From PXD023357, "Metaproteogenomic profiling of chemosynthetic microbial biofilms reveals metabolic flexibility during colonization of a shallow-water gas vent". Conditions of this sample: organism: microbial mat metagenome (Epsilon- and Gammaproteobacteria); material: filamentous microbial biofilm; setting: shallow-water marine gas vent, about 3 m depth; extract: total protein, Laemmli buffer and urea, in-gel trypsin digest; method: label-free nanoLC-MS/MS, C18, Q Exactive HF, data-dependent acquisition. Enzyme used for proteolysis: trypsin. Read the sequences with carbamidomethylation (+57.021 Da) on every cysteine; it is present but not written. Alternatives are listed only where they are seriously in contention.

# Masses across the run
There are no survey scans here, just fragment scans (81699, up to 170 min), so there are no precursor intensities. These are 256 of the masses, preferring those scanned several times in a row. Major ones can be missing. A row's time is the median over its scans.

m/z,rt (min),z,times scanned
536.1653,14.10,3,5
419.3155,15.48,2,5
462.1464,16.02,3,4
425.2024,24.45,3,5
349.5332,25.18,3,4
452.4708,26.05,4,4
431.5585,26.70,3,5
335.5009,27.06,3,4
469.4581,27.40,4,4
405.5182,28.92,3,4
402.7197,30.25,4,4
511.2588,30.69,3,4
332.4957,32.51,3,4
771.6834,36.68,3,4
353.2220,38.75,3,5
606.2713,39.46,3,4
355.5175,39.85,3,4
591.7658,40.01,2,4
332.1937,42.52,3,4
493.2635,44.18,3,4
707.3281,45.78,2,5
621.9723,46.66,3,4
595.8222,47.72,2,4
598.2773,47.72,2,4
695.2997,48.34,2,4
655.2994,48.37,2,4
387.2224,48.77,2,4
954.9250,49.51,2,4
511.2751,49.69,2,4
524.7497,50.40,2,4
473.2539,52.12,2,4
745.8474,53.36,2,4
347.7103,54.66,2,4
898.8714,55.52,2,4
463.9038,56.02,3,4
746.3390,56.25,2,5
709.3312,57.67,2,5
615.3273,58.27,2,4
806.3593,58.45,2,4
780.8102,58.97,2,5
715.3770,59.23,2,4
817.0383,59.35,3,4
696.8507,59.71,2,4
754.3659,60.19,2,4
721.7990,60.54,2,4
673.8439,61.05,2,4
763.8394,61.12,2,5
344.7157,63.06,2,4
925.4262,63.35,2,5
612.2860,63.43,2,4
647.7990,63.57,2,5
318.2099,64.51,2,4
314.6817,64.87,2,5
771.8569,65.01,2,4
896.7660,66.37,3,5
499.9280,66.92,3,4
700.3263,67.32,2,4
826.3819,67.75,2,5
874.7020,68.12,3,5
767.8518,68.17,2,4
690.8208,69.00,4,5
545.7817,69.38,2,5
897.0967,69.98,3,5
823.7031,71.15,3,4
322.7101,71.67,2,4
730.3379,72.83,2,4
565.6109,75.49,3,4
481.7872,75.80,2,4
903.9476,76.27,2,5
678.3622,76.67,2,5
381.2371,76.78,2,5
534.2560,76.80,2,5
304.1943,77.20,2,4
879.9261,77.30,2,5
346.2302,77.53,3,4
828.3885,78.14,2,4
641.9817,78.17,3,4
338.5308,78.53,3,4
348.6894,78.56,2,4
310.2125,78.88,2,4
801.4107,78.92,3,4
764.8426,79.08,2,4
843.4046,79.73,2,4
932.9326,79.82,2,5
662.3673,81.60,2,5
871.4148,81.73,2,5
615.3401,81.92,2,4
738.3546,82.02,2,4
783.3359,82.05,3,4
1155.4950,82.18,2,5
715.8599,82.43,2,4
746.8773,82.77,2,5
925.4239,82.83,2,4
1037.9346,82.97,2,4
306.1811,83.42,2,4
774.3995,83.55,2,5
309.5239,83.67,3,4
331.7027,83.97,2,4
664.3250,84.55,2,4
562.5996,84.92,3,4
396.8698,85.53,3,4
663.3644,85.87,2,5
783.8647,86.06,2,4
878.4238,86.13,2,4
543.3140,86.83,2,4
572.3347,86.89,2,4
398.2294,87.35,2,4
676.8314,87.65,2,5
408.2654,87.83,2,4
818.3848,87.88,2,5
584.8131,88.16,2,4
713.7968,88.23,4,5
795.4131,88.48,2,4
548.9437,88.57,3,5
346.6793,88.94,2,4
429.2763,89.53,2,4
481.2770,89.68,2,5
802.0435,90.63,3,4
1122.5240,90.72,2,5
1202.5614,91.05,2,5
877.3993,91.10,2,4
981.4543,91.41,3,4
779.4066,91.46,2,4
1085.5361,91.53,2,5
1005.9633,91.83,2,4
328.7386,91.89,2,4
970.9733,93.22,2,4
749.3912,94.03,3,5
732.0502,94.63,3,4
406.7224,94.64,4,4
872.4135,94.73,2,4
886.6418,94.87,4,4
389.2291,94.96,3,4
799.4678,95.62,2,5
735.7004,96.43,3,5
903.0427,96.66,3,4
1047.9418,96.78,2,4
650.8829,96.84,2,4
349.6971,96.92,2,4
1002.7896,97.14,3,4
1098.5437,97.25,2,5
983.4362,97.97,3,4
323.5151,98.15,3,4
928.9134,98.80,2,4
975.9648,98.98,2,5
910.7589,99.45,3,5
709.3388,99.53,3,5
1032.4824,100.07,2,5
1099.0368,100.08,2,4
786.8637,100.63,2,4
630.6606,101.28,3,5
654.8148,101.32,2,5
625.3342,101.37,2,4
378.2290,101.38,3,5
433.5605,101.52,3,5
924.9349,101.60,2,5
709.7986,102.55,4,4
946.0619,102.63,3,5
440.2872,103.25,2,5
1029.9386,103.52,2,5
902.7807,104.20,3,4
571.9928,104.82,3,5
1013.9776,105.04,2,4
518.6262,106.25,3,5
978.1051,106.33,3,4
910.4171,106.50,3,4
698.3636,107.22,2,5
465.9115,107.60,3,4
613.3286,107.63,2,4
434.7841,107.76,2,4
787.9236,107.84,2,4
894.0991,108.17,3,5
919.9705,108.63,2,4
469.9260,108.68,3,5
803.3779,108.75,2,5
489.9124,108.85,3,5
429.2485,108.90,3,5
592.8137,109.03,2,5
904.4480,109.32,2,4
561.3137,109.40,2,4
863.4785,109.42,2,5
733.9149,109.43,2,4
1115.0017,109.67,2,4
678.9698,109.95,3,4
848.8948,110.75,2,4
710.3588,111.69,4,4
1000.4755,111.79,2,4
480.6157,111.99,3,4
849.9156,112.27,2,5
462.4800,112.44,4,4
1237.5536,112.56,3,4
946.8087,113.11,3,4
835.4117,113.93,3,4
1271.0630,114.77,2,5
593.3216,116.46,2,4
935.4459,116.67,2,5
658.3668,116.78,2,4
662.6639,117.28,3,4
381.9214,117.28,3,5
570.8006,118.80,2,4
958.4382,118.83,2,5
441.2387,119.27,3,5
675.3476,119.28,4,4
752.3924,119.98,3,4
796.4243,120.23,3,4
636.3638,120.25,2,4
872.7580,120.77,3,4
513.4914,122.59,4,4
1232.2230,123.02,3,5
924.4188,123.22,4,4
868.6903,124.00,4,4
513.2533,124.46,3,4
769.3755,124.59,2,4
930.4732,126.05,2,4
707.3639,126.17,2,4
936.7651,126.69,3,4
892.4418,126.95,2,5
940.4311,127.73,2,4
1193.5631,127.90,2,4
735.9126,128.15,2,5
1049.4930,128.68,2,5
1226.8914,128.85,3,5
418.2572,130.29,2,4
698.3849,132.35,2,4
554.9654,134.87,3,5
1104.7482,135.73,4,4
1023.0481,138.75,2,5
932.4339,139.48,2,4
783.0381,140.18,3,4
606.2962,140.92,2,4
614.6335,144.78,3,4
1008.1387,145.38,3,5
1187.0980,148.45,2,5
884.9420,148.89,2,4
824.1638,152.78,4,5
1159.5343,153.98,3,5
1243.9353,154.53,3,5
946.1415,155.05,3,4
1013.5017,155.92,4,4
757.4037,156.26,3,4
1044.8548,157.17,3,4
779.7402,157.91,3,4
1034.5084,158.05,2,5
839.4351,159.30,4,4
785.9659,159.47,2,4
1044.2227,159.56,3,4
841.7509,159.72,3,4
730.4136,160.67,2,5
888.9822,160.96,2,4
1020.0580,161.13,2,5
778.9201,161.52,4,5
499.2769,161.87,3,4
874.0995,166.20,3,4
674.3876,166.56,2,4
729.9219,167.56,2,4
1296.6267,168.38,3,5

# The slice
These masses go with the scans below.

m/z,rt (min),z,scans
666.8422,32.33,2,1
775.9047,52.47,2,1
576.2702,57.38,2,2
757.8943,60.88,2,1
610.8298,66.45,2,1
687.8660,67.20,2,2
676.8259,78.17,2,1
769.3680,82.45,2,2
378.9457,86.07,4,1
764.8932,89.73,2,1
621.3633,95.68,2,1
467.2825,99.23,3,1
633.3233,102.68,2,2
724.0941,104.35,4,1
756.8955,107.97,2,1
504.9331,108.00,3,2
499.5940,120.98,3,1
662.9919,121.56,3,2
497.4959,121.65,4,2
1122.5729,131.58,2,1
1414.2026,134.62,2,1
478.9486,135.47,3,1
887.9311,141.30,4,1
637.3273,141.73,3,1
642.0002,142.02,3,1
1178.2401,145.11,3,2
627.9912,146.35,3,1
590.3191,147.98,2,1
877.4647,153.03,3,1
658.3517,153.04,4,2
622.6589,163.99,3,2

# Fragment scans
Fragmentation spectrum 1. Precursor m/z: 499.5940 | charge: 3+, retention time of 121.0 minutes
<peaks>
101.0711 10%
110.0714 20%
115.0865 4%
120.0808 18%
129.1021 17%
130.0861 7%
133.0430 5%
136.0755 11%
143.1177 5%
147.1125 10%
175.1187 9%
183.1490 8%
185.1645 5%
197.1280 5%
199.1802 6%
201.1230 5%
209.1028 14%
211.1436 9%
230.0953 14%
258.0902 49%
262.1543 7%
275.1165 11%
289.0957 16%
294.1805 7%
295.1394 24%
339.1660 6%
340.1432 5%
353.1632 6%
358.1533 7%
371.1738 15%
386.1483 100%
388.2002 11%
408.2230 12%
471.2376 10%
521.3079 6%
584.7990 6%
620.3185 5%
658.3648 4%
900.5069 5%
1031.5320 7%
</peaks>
Ranking:
  SGIAHMLEHLNFK	almost certain, 99%
Assigned peaks: Imm-H 110.0714 | Imm-F 120.0808 | y1-H2O 129.1021 | y1-NH3 130.0861 | y1 147.1125 | y2 294.1805 | internal-AHM 340.1432 | y3 408.2230 | y4 521.3079 | y9 2+ 584.7990 | y10 2+ 620.3185 | y5 658.3648 | y8 1031.5320

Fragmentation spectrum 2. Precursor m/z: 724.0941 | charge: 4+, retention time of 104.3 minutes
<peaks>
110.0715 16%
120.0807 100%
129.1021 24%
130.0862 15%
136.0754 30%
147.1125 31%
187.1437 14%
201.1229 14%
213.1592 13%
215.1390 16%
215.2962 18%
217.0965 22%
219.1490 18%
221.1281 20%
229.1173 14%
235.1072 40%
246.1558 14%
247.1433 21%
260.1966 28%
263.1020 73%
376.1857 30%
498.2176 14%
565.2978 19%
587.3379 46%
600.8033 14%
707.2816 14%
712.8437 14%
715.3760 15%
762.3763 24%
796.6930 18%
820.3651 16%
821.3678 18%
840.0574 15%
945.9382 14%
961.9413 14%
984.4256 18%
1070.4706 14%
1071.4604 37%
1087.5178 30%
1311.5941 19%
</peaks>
Ranking:
  FDIVQNHE(me)NCVVIDDYGHHPTEIK	less likely, 35%
Assigned peaks: Imm-H 110.0715 | Imm-F 120.0807 | y1-H2O 129.1021 | y1-NH3 130.0862 | Imm-Y 136.0754 | y1 147.1125 | internal-DI-CO 201.1229 | internal-IV 213.1592 | internal-DI 229.1173 | a2 235.1072 | y2 260.1966 | b2 263.1020 | b3 376.1857 | y5 587.3379 | y12 2+ 712.8437 | y13 2+ 762.3763 | y21 3+ 840.0574 | y11 1311.5941

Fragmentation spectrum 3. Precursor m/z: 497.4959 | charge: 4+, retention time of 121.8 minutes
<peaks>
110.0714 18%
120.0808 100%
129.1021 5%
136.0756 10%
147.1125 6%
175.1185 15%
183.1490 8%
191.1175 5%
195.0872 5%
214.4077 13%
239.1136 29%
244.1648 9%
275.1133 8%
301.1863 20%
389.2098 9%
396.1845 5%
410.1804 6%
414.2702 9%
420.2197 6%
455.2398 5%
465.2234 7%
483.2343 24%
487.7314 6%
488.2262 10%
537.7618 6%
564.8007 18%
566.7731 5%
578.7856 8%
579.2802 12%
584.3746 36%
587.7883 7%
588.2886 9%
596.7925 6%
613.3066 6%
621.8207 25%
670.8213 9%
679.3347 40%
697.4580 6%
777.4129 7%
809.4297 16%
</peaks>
Ranking:
  HTPFFDNYRPQFYVR	almost certain, 99%
Assigned peaks: Imm-H 110.0714 | Imm-F 120.0808 | Imm-Y 136.0756 | y1 175.1185 | b2 239.1136 | y3-NH3 420.2197 | a4 455.2398 | b4-H2O 465.2234 | b4 483.2343 | y8 2+ 564.8007 | y9-NH3 2+ 613.3066 | y9 2+ 621.8207 | y10-NH3 2+ 670.8213 | y10 2+ 679.3347 | y6 809.4297

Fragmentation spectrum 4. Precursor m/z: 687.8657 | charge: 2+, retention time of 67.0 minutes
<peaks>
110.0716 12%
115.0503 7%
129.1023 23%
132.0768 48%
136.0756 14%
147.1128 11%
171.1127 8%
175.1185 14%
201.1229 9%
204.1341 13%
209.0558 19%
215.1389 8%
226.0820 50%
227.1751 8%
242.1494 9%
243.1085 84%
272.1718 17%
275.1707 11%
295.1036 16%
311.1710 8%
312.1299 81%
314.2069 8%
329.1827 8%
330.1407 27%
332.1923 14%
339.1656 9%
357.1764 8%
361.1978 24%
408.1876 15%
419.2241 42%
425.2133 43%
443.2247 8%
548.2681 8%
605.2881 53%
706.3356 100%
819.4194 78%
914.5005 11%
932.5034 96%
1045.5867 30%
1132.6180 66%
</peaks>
Ranking: unknown

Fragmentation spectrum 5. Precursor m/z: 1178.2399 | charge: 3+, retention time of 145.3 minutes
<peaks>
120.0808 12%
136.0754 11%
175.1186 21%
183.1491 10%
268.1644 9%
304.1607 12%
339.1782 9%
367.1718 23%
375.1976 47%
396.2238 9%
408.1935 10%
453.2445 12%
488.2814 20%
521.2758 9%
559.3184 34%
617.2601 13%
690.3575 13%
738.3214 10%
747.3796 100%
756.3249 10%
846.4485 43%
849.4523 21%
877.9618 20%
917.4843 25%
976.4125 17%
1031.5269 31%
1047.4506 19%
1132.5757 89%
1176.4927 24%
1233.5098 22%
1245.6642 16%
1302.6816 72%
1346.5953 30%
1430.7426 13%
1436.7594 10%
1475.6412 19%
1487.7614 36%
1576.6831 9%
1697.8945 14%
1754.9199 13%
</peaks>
Ranking: unassigned

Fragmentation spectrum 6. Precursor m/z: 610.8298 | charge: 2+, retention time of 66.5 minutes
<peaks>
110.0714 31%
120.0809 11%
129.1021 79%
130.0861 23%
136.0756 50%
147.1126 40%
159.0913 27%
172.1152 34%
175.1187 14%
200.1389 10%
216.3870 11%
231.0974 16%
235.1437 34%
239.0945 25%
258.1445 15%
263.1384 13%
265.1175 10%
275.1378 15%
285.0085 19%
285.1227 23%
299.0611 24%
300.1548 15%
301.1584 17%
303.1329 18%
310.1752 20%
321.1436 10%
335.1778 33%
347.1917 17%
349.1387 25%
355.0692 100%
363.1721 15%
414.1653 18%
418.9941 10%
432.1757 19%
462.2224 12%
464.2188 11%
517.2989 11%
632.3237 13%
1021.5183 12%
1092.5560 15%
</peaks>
Ranking:
  KAEFIDAVAEK	almost certain, 99%
Assigned peaks: Imm-F 120.0809 | y1-H2O 129.1021 | y1-NH3 130.0861 | y1 147.1126 | b2 200.1389 | y2-H2O 258.1445 | y3 347.1917 | y5 517.2989 | y6 632.3237 | y9 1021.5183 | y10 1092.5560

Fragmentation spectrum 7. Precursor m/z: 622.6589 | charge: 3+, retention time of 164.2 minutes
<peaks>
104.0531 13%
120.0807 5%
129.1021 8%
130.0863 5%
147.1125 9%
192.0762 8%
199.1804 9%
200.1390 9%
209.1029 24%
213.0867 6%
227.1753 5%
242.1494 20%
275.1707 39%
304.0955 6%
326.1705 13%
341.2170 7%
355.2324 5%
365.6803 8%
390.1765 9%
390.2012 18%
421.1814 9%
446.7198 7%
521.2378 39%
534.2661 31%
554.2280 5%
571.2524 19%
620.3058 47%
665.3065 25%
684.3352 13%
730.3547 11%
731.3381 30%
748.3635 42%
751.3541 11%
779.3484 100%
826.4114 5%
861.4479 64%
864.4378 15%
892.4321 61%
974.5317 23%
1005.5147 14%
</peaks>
Ranking:
  AHPDIMNILLQVMDGAK	almost certain, 99%
Assigned peaks: Imm-M 104.0531 | y1-H2O 129.1021 | y1-NH3 130.0863 | y1 147.1125 | internal-IL-CO 199.1804 | y2-H2O 200.1390 | b2 209.1029 | internal-PD 213.0867 | internal-IL 227.1753 | internal-LQ 242.1494 | y3 275.1707 | internal-MDG 304.0955 | internal-PDI 326.1705 | internal-NIL 341.2170 | internal-LLQ 355.2324 | y7-H2O 2+ 365.6803 | b7 2+ 390.1765 | y4 390.2012 | b4 421.1814 | b8 2+ 446.7198 | y5 521.2378 | b5 534.2661 | internal-PDIMN 571.2524 | y6 620.3058 | b6 665.3065 | internal-PDIMNI 684.3352 | y7-H2O 730.3547 | y7-NH3 731.3381 | y7 748.3635 | a7 751.3541 | b7 779.3484 | y8 861.4479 | a8 864.4378 | b8 892.4321 | y9 974.5317 | b9 1005.5147

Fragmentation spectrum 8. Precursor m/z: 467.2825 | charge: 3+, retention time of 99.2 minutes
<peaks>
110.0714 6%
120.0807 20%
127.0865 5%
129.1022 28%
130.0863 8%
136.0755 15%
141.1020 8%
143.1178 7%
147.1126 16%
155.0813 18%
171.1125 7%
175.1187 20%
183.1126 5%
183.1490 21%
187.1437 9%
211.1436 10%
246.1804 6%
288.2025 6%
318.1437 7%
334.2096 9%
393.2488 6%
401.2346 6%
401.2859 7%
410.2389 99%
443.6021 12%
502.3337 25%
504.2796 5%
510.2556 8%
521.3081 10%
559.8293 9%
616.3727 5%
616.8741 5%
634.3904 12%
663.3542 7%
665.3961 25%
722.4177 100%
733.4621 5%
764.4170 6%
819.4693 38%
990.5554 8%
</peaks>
Ranking:
  PAIKEQVIQFVK	almost certain, 99%
Assigned peaks: Imm-F 120.0807 | y1-H2O 129.1022 | y1-NH3 130.0863 | a2 141.1020 | y1 147.1126 | y2 246.1804 | y3 393.2488 | y4-NH3 504.2796 | y4 521.3081 | y9 2+ 559.8293 | y10 2+ 616.3727 | y10 2+ isotope 616.8741 | y5 634.3904 | y6 733.4621 | y8 990.5554

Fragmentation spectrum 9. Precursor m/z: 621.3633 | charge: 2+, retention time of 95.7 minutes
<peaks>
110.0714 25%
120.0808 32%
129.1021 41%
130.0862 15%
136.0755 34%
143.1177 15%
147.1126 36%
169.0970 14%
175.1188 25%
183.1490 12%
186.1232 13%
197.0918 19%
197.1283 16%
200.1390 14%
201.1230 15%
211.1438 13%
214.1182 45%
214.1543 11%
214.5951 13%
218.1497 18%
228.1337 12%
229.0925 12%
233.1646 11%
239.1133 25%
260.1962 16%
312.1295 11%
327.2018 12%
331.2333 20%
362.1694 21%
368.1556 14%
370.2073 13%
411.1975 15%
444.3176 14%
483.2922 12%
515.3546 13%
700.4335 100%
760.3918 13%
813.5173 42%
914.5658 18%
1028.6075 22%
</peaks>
Ranking:
  VNNTIGQALLAK	highly likely, 90%
Assigned peaks: y1-H2O 129.1021 | y1-NH3 130.0862 | y1 147.1126 | a2 186.1232 | b2-NH3 197.0918 | y2-H2O 200.1390 | y2-NH3 201.1230 | b2 214.1182 | y2 218.1497 | internal-NN 229.0925 | y3 331.2333 | internal-IGQA 370.2073 | b4-H2O 411.1975 | y4 444.3176 | y5 515.3546 | y7 700.4335 | y8 813.5173 | y9 914.5658 | y10 1028.6075

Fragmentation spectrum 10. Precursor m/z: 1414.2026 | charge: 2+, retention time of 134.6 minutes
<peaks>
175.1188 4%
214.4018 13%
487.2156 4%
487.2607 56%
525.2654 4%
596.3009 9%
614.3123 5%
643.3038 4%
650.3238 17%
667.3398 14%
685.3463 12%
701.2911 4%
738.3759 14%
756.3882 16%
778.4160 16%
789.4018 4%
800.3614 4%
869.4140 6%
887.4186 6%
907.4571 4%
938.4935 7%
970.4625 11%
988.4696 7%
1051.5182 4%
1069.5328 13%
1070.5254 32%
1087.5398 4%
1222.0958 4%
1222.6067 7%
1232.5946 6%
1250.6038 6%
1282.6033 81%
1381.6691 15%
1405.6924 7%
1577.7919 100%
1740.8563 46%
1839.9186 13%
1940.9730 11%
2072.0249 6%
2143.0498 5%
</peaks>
Ranking:
  GVLN(deam)GTAAAMTVYPVVPDYEKYPGTGR	highly likely, 90%
Assigned peaks: y1 175.1188 | y5 487.2607 | b6-H2O 525.2654 | b7-H2O 596.3009 | b7 614.3123 | y6 650.3238 | b8-H2O 667.3398 | b8 685.3463 | b9-H2O 738.3759 | b9 756.3882 | y7 778.4160 | y14 2+ 789.4018 | b10-H2O 869.4140 | b10 887.4186 | y8 907.4571 | b11-H2O 970.4625 | b11 988.4696 | b12-H2O 1069.5328 | y9 1070.5254 | b12 1087.5398 | y23 2+ 1222.0958 | a13 1222.6067 | b13-H2O 1232.5946 | b13 1250.6038 | y11 1282.6033 | y12 1381.6691 | p-NH3 2+ 1405.6924 | y14 1577.7919 | y15 1740.8563 | y16 1839.9186 | y17 1940.9730 | y18 2072.0249 | y19 2143.0498

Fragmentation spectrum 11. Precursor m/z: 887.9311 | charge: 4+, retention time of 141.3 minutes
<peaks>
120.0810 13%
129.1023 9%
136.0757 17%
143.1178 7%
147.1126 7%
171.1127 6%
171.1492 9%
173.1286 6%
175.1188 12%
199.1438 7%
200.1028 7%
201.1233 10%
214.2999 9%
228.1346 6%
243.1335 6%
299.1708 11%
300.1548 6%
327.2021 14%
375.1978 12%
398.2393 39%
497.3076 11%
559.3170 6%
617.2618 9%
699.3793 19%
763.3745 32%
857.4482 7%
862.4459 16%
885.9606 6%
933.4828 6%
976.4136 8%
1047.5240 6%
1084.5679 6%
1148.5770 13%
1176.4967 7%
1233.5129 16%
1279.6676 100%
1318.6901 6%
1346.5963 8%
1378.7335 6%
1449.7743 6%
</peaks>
Ranking: not identified

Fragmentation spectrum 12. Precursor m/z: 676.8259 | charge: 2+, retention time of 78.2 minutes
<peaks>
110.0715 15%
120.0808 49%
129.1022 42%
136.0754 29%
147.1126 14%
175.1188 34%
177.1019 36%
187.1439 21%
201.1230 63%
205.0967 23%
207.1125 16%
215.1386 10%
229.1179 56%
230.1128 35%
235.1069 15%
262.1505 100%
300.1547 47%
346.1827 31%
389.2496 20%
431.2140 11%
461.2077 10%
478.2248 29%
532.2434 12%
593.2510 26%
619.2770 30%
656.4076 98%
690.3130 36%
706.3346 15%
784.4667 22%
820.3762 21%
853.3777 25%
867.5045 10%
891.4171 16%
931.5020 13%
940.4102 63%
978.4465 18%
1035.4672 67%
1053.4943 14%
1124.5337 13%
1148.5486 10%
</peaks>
Ranking:
  GFIGSANIDTN(deam)SR	almost certain, 98%
Assigned peaks: Imm-F 120.0808 | y1 175.1188 | a2 177.1019 | b2 205.0967 | y2 262.1505 | y4 478.2248 | y5 593.2510 | y6 706.3346 | y7 820.3762 | y8 891.4171 | y9 978.4465 | y10 1035.4672 | y11 1148.5486

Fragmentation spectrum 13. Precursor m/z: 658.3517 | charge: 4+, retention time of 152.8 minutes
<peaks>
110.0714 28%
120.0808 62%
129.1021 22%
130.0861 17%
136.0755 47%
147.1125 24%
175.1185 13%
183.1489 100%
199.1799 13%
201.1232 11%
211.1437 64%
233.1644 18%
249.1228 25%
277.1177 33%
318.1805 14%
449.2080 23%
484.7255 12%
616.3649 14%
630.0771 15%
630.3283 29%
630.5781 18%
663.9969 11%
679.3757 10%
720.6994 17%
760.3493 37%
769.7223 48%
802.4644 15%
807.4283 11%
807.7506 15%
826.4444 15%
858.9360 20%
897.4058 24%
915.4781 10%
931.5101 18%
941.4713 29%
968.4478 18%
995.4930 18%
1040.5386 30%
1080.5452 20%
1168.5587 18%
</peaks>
Ranking: unassigned

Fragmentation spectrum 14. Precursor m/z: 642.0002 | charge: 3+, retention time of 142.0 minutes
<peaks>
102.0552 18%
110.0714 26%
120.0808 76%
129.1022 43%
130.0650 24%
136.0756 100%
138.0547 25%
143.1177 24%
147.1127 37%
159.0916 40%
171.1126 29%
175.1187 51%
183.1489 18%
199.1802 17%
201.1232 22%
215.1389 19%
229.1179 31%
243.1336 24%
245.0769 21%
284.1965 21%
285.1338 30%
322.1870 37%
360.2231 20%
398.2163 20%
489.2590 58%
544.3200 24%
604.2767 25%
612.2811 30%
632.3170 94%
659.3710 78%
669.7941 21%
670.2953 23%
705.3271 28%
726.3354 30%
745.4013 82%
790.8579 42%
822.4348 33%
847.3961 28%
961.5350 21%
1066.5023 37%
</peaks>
Ranking: no peptide assigned

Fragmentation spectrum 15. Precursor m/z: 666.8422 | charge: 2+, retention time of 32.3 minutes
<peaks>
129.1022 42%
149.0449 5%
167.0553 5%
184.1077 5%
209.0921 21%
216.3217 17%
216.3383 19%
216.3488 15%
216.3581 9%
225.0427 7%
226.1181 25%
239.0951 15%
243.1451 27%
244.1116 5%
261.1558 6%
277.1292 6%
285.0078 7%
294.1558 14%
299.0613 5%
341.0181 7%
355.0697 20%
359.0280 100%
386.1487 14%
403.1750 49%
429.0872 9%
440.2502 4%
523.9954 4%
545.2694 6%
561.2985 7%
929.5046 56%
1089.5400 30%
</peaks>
Ranking:
  NKCPTGIATQNK with an M+1 precursor	highly likely, 90%
Assigned peaks: y1-H2O 129.1022 | b2-NH3 226.1181 | b2 243.1451 | y2 261.1558 | b3-NH3 386.1487 | b3 403.1750 | internal-PTGIA 440.2502 | y10 2+ 545.2694 | y5 561.2985 | y9 929.5046 | y10 1089.5400

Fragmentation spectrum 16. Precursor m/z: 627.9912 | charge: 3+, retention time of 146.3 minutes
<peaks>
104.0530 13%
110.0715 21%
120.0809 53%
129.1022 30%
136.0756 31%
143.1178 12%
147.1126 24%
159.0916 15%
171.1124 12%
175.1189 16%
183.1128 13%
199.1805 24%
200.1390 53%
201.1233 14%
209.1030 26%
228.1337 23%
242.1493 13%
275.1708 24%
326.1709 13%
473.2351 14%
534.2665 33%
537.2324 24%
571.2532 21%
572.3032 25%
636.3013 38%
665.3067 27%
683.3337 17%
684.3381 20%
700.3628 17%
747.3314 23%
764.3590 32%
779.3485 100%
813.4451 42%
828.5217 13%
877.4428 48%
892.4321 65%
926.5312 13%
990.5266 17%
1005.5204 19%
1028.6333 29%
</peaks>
Against scan 7, this peptide measures about 16.00 Da heavier. Shared peaks include that scan's b2, b5, b6, b7, b8, b9, y1 and y3. Moved by the same mass: that scan's y5 to 537.2324, y6 to 636.3013, y7 to 764.3590, y8 to 877.4428, y9 to 990.5266.
Ranking:
  AHPDIMNILLQVM(ox)DGAK	almost certain, 99%
Assigned peaks: Imm-M 104.0530 | Imm-H 110.0715 | y1-H2O 129.1022 | y1 147.1126 | y2-H2O 200.1390 | y2-NH3 201.1233 | b2 209.1030 | internal-NI 228.1337 | internal-LQ 242.1493 | y3 275.1708 | internal-PDI 326.1709 | y5-CH4SO 473.2351 | b5 534.2665 | y5 537.2324 | internal-PDIMN 571.2532 | y6-CH4SO 572.3032 | y6 636.3013 | b6 665.3067 | internal-PDIMNI 684.3381 | y7-CH4SO 700.3628 | y7-NH3 747.3314 | y7 764.3590 | b7 779.3485 | y8-CH4SO 813.4451 | y8 877.4428 | b8 892.4321 | y9-CH4SO 926.5312 | y9 990.5266 | b9 1005.5204

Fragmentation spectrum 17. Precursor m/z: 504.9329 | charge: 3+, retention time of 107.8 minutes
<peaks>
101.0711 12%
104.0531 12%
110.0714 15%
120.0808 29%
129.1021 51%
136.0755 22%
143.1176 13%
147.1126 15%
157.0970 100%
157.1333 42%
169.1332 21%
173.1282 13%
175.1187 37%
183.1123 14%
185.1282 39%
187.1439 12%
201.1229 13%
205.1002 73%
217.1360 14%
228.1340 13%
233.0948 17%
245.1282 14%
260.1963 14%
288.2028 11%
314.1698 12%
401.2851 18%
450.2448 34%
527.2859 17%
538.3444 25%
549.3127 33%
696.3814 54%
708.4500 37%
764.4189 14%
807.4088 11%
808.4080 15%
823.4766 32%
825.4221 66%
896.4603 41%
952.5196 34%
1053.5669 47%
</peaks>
Ranking:
  TMGAVTEDGLHLIR	almost certain, 99%
Assigned peaks: Imm-M 104.0531 | Imm-H 110.0714 | y1 175.1187 | a2 205.1002 | internal-GAV 228.1340 | b2 233.0948 | y2 288.2028 | y3 401.2851 | y9 2+ 527.2859 | y4 538.3444 | y6 708.4500 | y7 823.4766 | y8 952.5196 | y9 1053.5669

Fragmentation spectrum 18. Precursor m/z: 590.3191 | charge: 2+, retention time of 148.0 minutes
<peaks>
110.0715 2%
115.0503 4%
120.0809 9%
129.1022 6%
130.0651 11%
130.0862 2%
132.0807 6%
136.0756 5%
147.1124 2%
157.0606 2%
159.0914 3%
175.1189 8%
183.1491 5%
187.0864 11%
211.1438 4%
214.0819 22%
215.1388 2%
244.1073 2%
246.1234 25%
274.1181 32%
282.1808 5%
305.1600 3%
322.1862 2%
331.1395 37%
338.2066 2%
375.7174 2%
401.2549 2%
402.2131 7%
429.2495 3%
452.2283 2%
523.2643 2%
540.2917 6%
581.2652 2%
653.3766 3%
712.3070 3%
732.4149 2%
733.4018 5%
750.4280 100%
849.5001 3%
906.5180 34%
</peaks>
Ranking:
  SWGVPIAFFR	almost certain, 99%
Assigned peaks: Imm-F 120.0809 | Imm-W 159.0914 | y1 175.1189 | internal-PI-CO 183.1491 | internal-PI 211.1438 | internal-WG 244.1073 | a2 246.1234 | b2 274.1181 | internal-PIA 282.1808 | y2-NH3 305.1600 | y2 322.1862 | b3 331.1395 | y6 2+ 375.7174 | internal-PIAF 429.2495 | y3-NH3 452.2283 | y4-NH3 523.2643 | y4 540.2917 | y5 653.3766 | y6-NH3 733.4018 | y6 750.4280 | y7 849.5001 | y8 906.5180

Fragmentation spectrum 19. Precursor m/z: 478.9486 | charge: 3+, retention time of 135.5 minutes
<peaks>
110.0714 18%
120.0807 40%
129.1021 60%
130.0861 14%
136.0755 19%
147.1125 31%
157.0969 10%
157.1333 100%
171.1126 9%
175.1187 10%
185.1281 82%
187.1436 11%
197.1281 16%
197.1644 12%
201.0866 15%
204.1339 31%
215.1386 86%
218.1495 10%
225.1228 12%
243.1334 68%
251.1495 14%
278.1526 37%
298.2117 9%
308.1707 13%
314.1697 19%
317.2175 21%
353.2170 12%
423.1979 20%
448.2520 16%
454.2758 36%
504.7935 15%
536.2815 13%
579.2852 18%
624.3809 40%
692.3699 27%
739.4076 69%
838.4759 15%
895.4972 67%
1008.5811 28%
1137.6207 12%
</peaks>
Ranking:
  LAIELGVDGLHIGK	almost certain, 99%
Assigned peaks: Imm-H 110.0714 | y1-H2O 129.1021 | y1-NH3 130.0861 | y1 147.1125 | internal-GV 157.0969 | a2 157.1333 | internal-LG 171.1126 | b2 185.1281 | y2 204.1339 | internal-IE-CO 215.1386 | internal-IE-H2O 225.1228 | internal-IE 243.1334 | internal-LH 251.1495 | b3 298.2117 | internal-GLH 308.1707 | internal-AIE 314.1697 | y3 317.2175 | internal-DGLH 423.1979 | y9 2+ 448.2520 | y4 454.2758 | y10 2+ 504.7935 | y6 624.3809 | y7 739.4076 | y8 838.4759 | y9 895.4972 | y10 1008.5811 | y11 1137.6207

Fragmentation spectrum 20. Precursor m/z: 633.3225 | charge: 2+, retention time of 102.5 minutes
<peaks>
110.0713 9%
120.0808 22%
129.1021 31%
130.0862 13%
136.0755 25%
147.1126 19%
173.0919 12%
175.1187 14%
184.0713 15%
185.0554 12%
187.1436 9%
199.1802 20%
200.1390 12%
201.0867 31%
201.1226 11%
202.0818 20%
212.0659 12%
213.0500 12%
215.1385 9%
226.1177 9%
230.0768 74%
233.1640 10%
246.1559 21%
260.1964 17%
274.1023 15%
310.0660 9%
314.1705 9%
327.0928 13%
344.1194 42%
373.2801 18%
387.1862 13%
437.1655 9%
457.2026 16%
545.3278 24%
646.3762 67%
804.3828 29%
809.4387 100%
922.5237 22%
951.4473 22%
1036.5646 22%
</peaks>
Ranking:
  LSDDELLAYAR	less likely, 35%
Assigned peaks: Imm-Y 136.0755 | y1 175.1187 | b2 201.1226 | y2 246.1559

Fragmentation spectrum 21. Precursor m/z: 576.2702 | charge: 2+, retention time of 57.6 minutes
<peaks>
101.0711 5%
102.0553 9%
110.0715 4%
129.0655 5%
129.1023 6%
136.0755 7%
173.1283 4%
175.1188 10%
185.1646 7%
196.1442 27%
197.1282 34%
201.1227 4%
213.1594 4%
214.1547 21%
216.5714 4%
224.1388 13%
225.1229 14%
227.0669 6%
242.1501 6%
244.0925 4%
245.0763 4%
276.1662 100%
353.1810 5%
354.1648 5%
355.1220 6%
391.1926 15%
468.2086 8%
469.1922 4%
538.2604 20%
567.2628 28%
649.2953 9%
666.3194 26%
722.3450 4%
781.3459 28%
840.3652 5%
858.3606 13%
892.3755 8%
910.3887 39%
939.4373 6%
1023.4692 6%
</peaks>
Ranking:
  QLEDQFDTR	almost certain, 99%
Assigned peaks: a1 101.0711 | Imm-E 102.0553 | y1 175.1188 | a2 214.1547 | b2-H2O 224.1388 | b2-NH3 225.1229 | internal-ED-H2O 227.0669 | b2 242.1501 | internal-DQ 244.0925 | internal-ED 245.0763 | y2 276.1662 | b3-H2O 353.1810 | b3-NH3 354.1648 | y3 391.1926 | b4-H2O 468.2086 | b4-NH3 469.1922 | y4 538.2604 | p-H2O 2+ 567.2628 | y5-NH3 649.2953 | y5 666.3194 | y6 781.3459 | b7-H2O 858.3606 | y7-H2O 892.3755 | y7 910.3887 | y8 1023.4692

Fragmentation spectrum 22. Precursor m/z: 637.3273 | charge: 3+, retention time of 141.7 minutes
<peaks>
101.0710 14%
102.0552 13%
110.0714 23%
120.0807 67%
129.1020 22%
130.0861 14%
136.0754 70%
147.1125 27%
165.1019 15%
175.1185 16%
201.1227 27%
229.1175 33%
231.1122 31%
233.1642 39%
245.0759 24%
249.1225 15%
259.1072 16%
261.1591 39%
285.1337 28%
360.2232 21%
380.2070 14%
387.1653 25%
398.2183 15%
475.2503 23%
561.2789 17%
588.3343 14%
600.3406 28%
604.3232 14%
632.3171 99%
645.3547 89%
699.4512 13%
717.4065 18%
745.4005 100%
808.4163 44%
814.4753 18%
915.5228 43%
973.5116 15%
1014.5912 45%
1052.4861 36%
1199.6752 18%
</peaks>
Ranking:
  HFLYAIIDEYGLDNVK	almost certain, 99%
Assigned peaks: Imm-E 102.0552 | Imm-H 110.0714 | Imm-F 120.0807 | y1-H2O 129.1020 | y1-NH3 130.0861 | Imm-Y 136.0754 | y1 147.1125 | internal-ID-CO 201.1227 | internal-ID 229.1175 | internal-FL-CO 233.1642 | internal-DE 245.0759 | internal-FL 261.1591 | b2 285.1337 | y3 360.2232 | b3-H2O 380.2070 | b3 398.2183 | y4 475.2503 | b4 561.2789 | y5 588.3343 | a5 604.3232 | b5 632.3171 | y6 645.3547 | a6 717.4065 | b6 745.4005 | y7 808.4163 | b8 973.5116 | y9 1052.4861

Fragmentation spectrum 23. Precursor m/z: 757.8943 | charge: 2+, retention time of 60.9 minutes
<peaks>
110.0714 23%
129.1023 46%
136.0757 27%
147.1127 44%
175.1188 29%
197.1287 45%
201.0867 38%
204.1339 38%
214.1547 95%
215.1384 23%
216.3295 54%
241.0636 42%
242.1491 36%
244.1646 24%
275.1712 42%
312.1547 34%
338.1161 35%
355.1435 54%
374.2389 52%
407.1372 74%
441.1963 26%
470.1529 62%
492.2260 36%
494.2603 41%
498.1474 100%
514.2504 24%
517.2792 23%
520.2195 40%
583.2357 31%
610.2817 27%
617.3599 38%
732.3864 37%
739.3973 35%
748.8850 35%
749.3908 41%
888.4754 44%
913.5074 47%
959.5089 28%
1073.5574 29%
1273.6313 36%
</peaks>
Ranking:
  QIAQ(deam)NAGVDGSVVAGK	highly likely, 95%
Assigned peaks: y1-H2O 129.1023 | y1 147.1127 | y2 204.1339 | a2 214.1547 | b2 242.1491 | y3 275.1712 | y4 374.2389 | b6-NH3 610.2817 | y7 617.3599 | y8 732.3864 | p-H2O 2+ 748.8850 | p-H2O 2+ isotope 749.3908 | y10 888.4754 | y11 959.5089 | y12 1073.5574 | y14 1273.6313

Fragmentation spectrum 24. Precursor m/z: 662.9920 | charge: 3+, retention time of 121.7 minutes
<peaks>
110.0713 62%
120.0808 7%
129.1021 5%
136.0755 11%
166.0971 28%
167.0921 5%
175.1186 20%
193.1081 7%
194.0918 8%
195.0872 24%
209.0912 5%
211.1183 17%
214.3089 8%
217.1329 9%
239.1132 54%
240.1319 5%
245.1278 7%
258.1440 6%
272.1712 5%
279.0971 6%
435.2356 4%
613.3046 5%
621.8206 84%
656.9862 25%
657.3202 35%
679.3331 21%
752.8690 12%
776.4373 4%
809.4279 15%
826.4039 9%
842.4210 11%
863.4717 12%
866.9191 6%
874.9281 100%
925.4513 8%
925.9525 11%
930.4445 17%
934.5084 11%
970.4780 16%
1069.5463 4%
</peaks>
The same neutral mass as scan 3, in a different charge state and at about the same time. Shared peaks include scan 3's b2, y1, y6, y9 2+ and y10 2+.
Ranking:
  HTPFFDNYRPQFYVR	almost certain, 99%
Assigned peaks: Imm-H 110.0713 | Imm-F 120.0808 | Imm-Y 136.0755 | y1 175.1186 | a2 211.1183 | internal-PF-CO 217.1329 | b2 239.1132 | internal-PF 245.1278 | y9-NH3 2+ 613.3046 | y9 2+ 621.8206 | p-H2O 3+ 656.9862 | p-NH3 3+ 657.3202 | y10 2+ 679.3331 | y11 2+ 752.8690 | y6 809.4279 | y12 2+ 826.4039 | y13 2+ 874.9281 | y14 2+ 925.4513 | y14 2+ isotope 925.9525

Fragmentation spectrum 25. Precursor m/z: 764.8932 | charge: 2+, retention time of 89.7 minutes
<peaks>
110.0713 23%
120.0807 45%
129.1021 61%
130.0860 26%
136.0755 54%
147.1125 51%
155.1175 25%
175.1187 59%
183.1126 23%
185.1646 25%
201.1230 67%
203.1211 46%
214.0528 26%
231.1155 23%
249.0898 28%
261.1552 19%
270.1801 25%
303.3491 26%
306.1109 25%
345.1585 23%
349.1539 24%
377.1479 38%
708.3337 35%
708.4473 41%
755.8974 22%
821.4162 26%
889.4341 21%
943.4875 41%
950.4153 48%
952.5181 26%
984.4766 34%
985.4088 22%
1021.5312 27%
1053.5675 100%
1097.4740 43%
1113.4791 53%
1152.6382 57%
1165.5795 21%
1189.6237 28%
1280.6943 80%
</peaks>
Compared with scan 17, this peptide measures about 15.99 Da heavier. The peaks in common include that scan's y1, y6, y8 and y9. Shifted by that mass: that scan's b2 to 249.0898.
Ranking:
  TM(ox)GAVTEDGLHLIR	almost certain, 99%
Assigned peaks: Imm-H 110.0713 | y1 175.1187 | b2 249.0898 | b3 306.1109 | a4 349.1539 | b4 377.1479 | y6 708.4473 | y8 952.5181 | y9 1053.5675 | y10 1152.6382 | y12 1280.6943
Probable second peptide in the scan: VMNAEYLSQTMNK [z=2] - y1 147.1125 | b2 231.1155 | y2 261.1552 | b3 345.1585 | y6 708.3337 | y7 821.4162 | y8 984.4766

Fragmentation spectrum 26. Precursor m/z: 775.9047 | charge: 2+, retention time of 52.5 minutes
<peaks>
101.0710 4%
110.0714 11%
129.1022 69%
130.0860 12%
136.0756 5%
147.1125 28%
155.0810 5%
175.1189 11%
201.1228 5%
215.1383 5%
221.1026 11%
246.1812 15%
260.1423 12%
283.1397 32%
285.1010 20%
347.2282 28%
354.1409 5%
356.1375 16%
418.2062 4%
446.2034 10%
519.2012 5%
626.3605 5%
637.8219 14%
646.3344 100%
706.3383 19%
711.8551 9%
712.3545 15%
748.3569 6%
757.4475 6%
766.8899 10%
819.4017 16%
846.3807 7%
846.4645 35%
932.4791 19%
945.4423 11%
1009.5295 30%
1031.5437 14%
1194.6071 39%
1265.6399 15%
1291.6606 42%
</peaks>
Ranking:
  KMPGQYGNTQVTVK	almost certain, 99%
Assigned peaks: Imm-Q 101.0710 | y1-H2O 129.1022 | y1-NH3 130.0860 | Imm-Y 136.0756 | y1 147.1125 | internal-PG 155.0810 | internal-VT 201.1228 | y2 246.1812 | b2 260.1423 | internal-PGQ 283.1397 | y3 347.2282 | internal-PGQY 446.2034 | y12-NH3 2+ 637.8219 | y12 2+ 646.3344 | y13 2+ 711.8551 | y13 2+ isotope 712.3545 | p-H2O 2+ 766.8899 | y8 846.4645 | y9 1009.5295 | y11 1194.6071 | y12 1291.6606

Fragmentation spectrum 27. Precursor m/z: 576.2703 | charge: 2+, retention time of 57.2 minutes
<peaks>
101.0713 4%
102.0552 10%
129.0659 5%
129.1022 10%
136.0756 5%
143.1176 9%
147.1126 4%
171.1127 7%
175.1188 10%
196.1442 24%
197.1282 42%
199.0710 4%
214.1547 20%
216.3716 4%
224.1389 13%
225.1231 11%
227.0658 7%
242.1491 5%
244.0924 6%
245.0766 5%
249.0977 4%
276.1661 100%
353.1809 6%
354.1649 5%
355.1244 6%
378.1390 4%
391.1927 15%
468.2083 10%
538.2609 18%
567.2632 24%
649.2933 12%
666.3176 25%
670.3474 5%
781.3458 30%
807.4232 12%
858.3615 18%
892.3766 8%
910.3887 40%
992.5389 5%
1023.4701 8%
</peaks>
The same precursor as scan 21 and at about the same time. Shared peaks include that scan's y1, y2, y3, y4, y5, y6, y7 and y8.
Ranking:
  QLEDQFDTR	almost certain, 99%
Assigned peaks: a1 101.0713 | Imm-E 102.0552 | y1 175.1188 | a2 214.1547 | b2-H2O 224.1389 | b2-NH3 225.1231 | internal-ED-H2O 227.0658 | b2 242.1491 | internal-DQ 244.0924 | internal-ED 245.0766 | y2 276.1661 | b3-H2O 353.1809 | b3-NH3 354.1649 | y3 391.1927 | b4-H2O 468.2083 | y4 538.2609 | p-H2O 2+ 567.2632 | y5-NH3 649.2933 | y5 666.3176 | y6 781.3458 | b7-H2O 858.3615 | y7-H2O 892.3766 | y7 910.3887 | y8 1023.4701

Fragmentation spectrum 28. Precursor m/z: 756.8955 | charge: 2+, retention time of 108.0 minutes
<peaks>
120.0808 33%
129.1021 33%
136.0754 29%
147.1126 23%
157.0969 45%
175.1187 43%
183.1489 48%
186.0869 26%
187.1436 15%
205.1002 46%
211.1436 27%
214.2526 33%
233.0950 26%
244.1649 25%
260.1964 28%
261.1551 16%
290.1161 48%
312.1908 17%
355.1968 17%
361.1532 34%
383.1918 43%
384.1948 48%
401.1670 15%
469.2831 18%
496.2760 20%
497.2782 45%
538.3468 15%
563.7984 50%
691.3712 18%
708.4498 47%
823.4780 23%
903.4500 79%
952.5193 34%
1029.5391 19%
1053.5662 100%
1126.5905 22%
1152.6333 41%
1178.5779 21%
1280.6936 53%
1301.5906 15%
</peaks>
The same neutral mass as scan 17, at another charge and at about the same time. The peaks in common include scan 17's b2, y1, y4, y6, y7, y8 and y9.
Ranking:
  TMGAVTEDGLHLIR	almost certain, 99%
Assigned peaks: y1 175.1187 | a2 205.1002 | b2 233.0950 | b3 290.1161 | b4 361.1532 | y4 538.3468 | y6 708.4498 | y7 823.4780 | y8 952.5193 | y9 1053.5662 | y10 1152.6333 | y12 1280.6936

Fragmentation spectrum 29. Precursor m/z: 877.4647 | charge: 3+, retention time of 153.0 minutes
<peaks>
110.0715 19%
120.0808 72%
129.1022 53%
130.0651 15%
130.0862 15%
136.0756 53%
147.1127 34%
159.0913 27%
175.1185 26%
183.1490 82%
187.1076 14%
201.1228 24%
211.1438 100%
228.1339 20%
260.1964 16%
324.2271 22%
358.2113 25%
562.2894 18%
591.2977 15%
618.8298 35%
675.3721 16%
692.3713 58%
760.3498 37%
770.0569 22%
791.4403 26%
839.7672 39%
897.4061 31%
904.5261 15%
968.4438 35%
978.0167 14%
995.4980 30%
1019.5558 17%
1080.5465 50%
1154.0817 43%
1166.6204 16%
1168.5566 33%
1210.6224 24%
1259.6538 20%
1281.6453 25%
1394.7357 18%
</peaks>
Ranking: unassigned

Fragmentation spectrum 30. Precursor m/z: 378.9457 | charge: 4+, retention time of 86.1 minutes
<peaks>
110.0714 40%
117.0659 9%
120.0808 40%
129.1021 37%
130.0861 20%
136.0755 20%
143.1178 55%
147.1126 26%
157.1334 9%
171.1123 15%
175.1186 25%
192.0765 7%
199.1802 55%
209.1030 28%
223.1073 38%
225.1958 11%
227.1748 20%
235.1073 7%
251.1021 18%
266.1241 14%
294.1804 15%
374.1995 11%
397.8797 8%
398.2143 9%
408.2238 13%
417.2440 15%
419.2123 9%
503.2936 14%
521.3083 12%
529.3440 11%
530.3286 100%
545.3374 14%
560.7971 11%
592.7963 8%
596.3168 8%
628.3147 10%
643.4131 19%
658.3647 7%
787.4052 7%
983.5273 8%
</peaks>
Against scan 1, the neutral mass is about 15.99 Da heavier. Shared peaks include scan 1's y1, y2, y3, y4 and y5. Moved by the same mass, divided by the ion's charge: that scan's y9 2+ to 592.7963, y10 2+ to 628.3147.
Ranking:
  SGIAHM(ox)LEHLNFK	almost certain, 99%
Assigned peaks: Imm-H 110.0714 | a2 117.0659 | Imm-F 120.0808 | y1-H2O 129.1021 | y1-NH3 130.0861 | y1 147.1126 | y2 294.1804 | y3 408.2238 | y10 3+ 419.2123 | y4-H2O 503.2936 | y4 521.3083 | y9-CH4SO 2+ 560.7971 | y9 2+ 592.7963 | y10-CH4SO 2+ 596.3168 | y10 2+ 628.3147 | y5 658.3647 | y6 787.4052 | y8-CH4SO 983.5273

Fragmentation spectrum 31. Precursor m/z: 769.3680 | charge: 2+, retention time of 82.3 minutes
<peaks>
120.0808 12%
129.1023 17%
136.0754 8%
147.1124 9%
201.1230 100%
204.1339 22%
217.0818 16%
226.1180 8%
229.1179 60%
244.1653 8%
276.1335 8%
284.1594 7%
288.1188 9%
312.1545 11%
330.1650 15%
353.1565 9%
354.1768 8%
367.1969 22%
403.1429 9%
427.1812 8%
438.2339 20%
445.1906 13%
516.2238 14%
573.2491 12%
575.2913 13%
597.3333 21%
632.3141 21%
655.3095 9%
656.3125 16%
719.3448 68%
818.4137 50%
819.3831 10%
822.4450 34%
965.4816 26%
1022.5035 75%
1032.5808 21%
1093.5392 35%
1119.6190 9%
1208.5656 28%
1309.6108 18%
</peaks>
Ranking:
  DLSEAGFVSGHAYGK	almost certain, 99%
Assigned peaks: Imm-F 120.0808 | y1-H2O 129.1023 | Imm-Y 136.0754 | y1 147.1124 | a2 201.1230 | y2 204.1339 | internal-SE 217.0818 | b2 229.1179 | internal-AGF 276.1335 | internal-SEA 288.1188 | internal-LSE-H2O 312.1545 | internal-LSE 330.1650 | internal-SGHA 353.1565 | y3 367.1969 | b4-H2O 427.1812 | y4 438.2339 | b4 445.1906 | b5 516.2238 | b6 573.2491 | y5 575.2913 | y6 632.3141 | y13 2+ 655.3095 | y7 719.3448 | y8 818.4137 | b8 819.3831 | y9 965.4816 | y10 1022.5035 | y11 1093.5392 | y13 1309.6108

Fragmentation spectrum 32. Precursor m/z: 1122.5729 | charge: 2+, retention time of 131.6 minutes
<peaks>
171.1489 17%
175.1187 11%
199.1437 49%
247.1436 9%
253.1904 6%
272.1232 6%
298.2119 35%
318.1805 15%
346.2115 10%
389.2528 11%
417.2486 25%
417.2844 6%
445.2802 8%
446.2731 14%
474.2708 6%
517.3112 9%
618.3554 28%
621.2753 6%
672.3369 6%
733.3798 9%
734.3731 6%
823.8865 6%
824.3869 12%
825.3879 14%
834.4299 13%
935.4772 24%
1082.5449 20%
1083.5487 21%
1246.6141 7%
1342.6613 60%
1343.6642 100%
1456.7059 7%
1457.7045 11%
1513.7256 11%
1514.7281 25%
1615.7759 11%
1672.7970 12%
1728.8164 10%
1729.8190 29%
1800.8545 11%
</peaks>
Ranking:
  VVVFAGGTGNPYFTTDTAGTLR	almost certain, 99%
Assigned peaks: a2 171.1489 | y1 175.1187 | b2 199.1437 | internal-VF 247.1436 | b3 298.2119 | internal-VFA 318.1805 | internal-VVF 346.2115 | y3 389.2528 | internal-VVFA 417.2486 | a4 417.2844 | b4 445.2802 | y4 446.2731 | y5 517.3112 | y6 618.3554 | y7 733.3798 | y8 834.4299 | y9 935.4772 | y10 1082.5449 | y10 isotope 1083.5487 | y12 1342.6613 | y13 1456.7059 | y13 isotope 1457.7045 | y14 1513.7256 | y17 1728.8164

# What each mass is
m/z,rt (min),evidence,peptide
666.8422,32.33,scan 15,NKCPTGIATQNK with an M+1 precursor
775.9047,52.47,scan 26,KMPGQYGNTQVTVK
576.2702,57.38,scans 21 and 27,QLEDQFDTR
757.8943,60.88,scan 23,QIAQ(deam)NAGVDGSVVAGK
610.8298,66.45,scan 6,KAEFIDAVAEK
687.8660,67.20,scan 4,unassigned
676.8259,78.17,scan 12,GFIGSANIDTN(deam)SR
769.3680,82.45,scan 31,DLSEAGFVSGHAYGK
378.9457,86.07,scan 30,SGIAHM(ox)LEHLNFK
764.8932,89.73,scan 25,TM(ox)GAVTEDGLHLIR
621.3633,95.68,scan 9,VNNTIGQALLAK
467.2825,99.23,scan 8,PAIKEQVIQFVK
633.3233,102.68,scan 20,LSDDELLAYAR (only a guess)
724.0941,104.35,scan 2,FDIVQNHE(me)NCVVIDDYGHHPTEIK (only a guess)
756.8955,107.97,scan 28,TMGAVTEDGLHLIR
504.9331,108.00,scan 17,TMGAVTEDGLHLIR
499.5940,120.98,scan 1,SGIAHMLEHLNFK
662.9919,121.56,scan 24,HTPFFDNYRPQFYVR
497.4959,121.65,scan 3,HTPFFDNYRPQFYVR
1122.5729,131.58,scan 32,VVVFAGGTGNPYFTTDTAGTLR
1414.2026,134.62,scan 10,GVLN(deam)GTAAAMTVYPVVPDYEKYPGTGR
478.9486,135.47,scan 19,LAIELGVDGLHIGK
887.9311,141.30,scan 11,unassigned
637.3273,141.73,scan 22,HFLYAIIDEYGLDNVK
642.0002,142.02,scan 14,unassigned
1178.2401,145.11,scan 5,unassigned
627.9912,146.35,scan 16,AHPDIMNILLQVM(ox)DGAK
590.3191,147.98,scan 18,SWGVPIAFFR
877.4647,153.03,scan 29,unassigned
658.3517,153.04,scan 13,unassigned
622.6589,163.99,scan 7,AHPDIMNILLQVMDGAK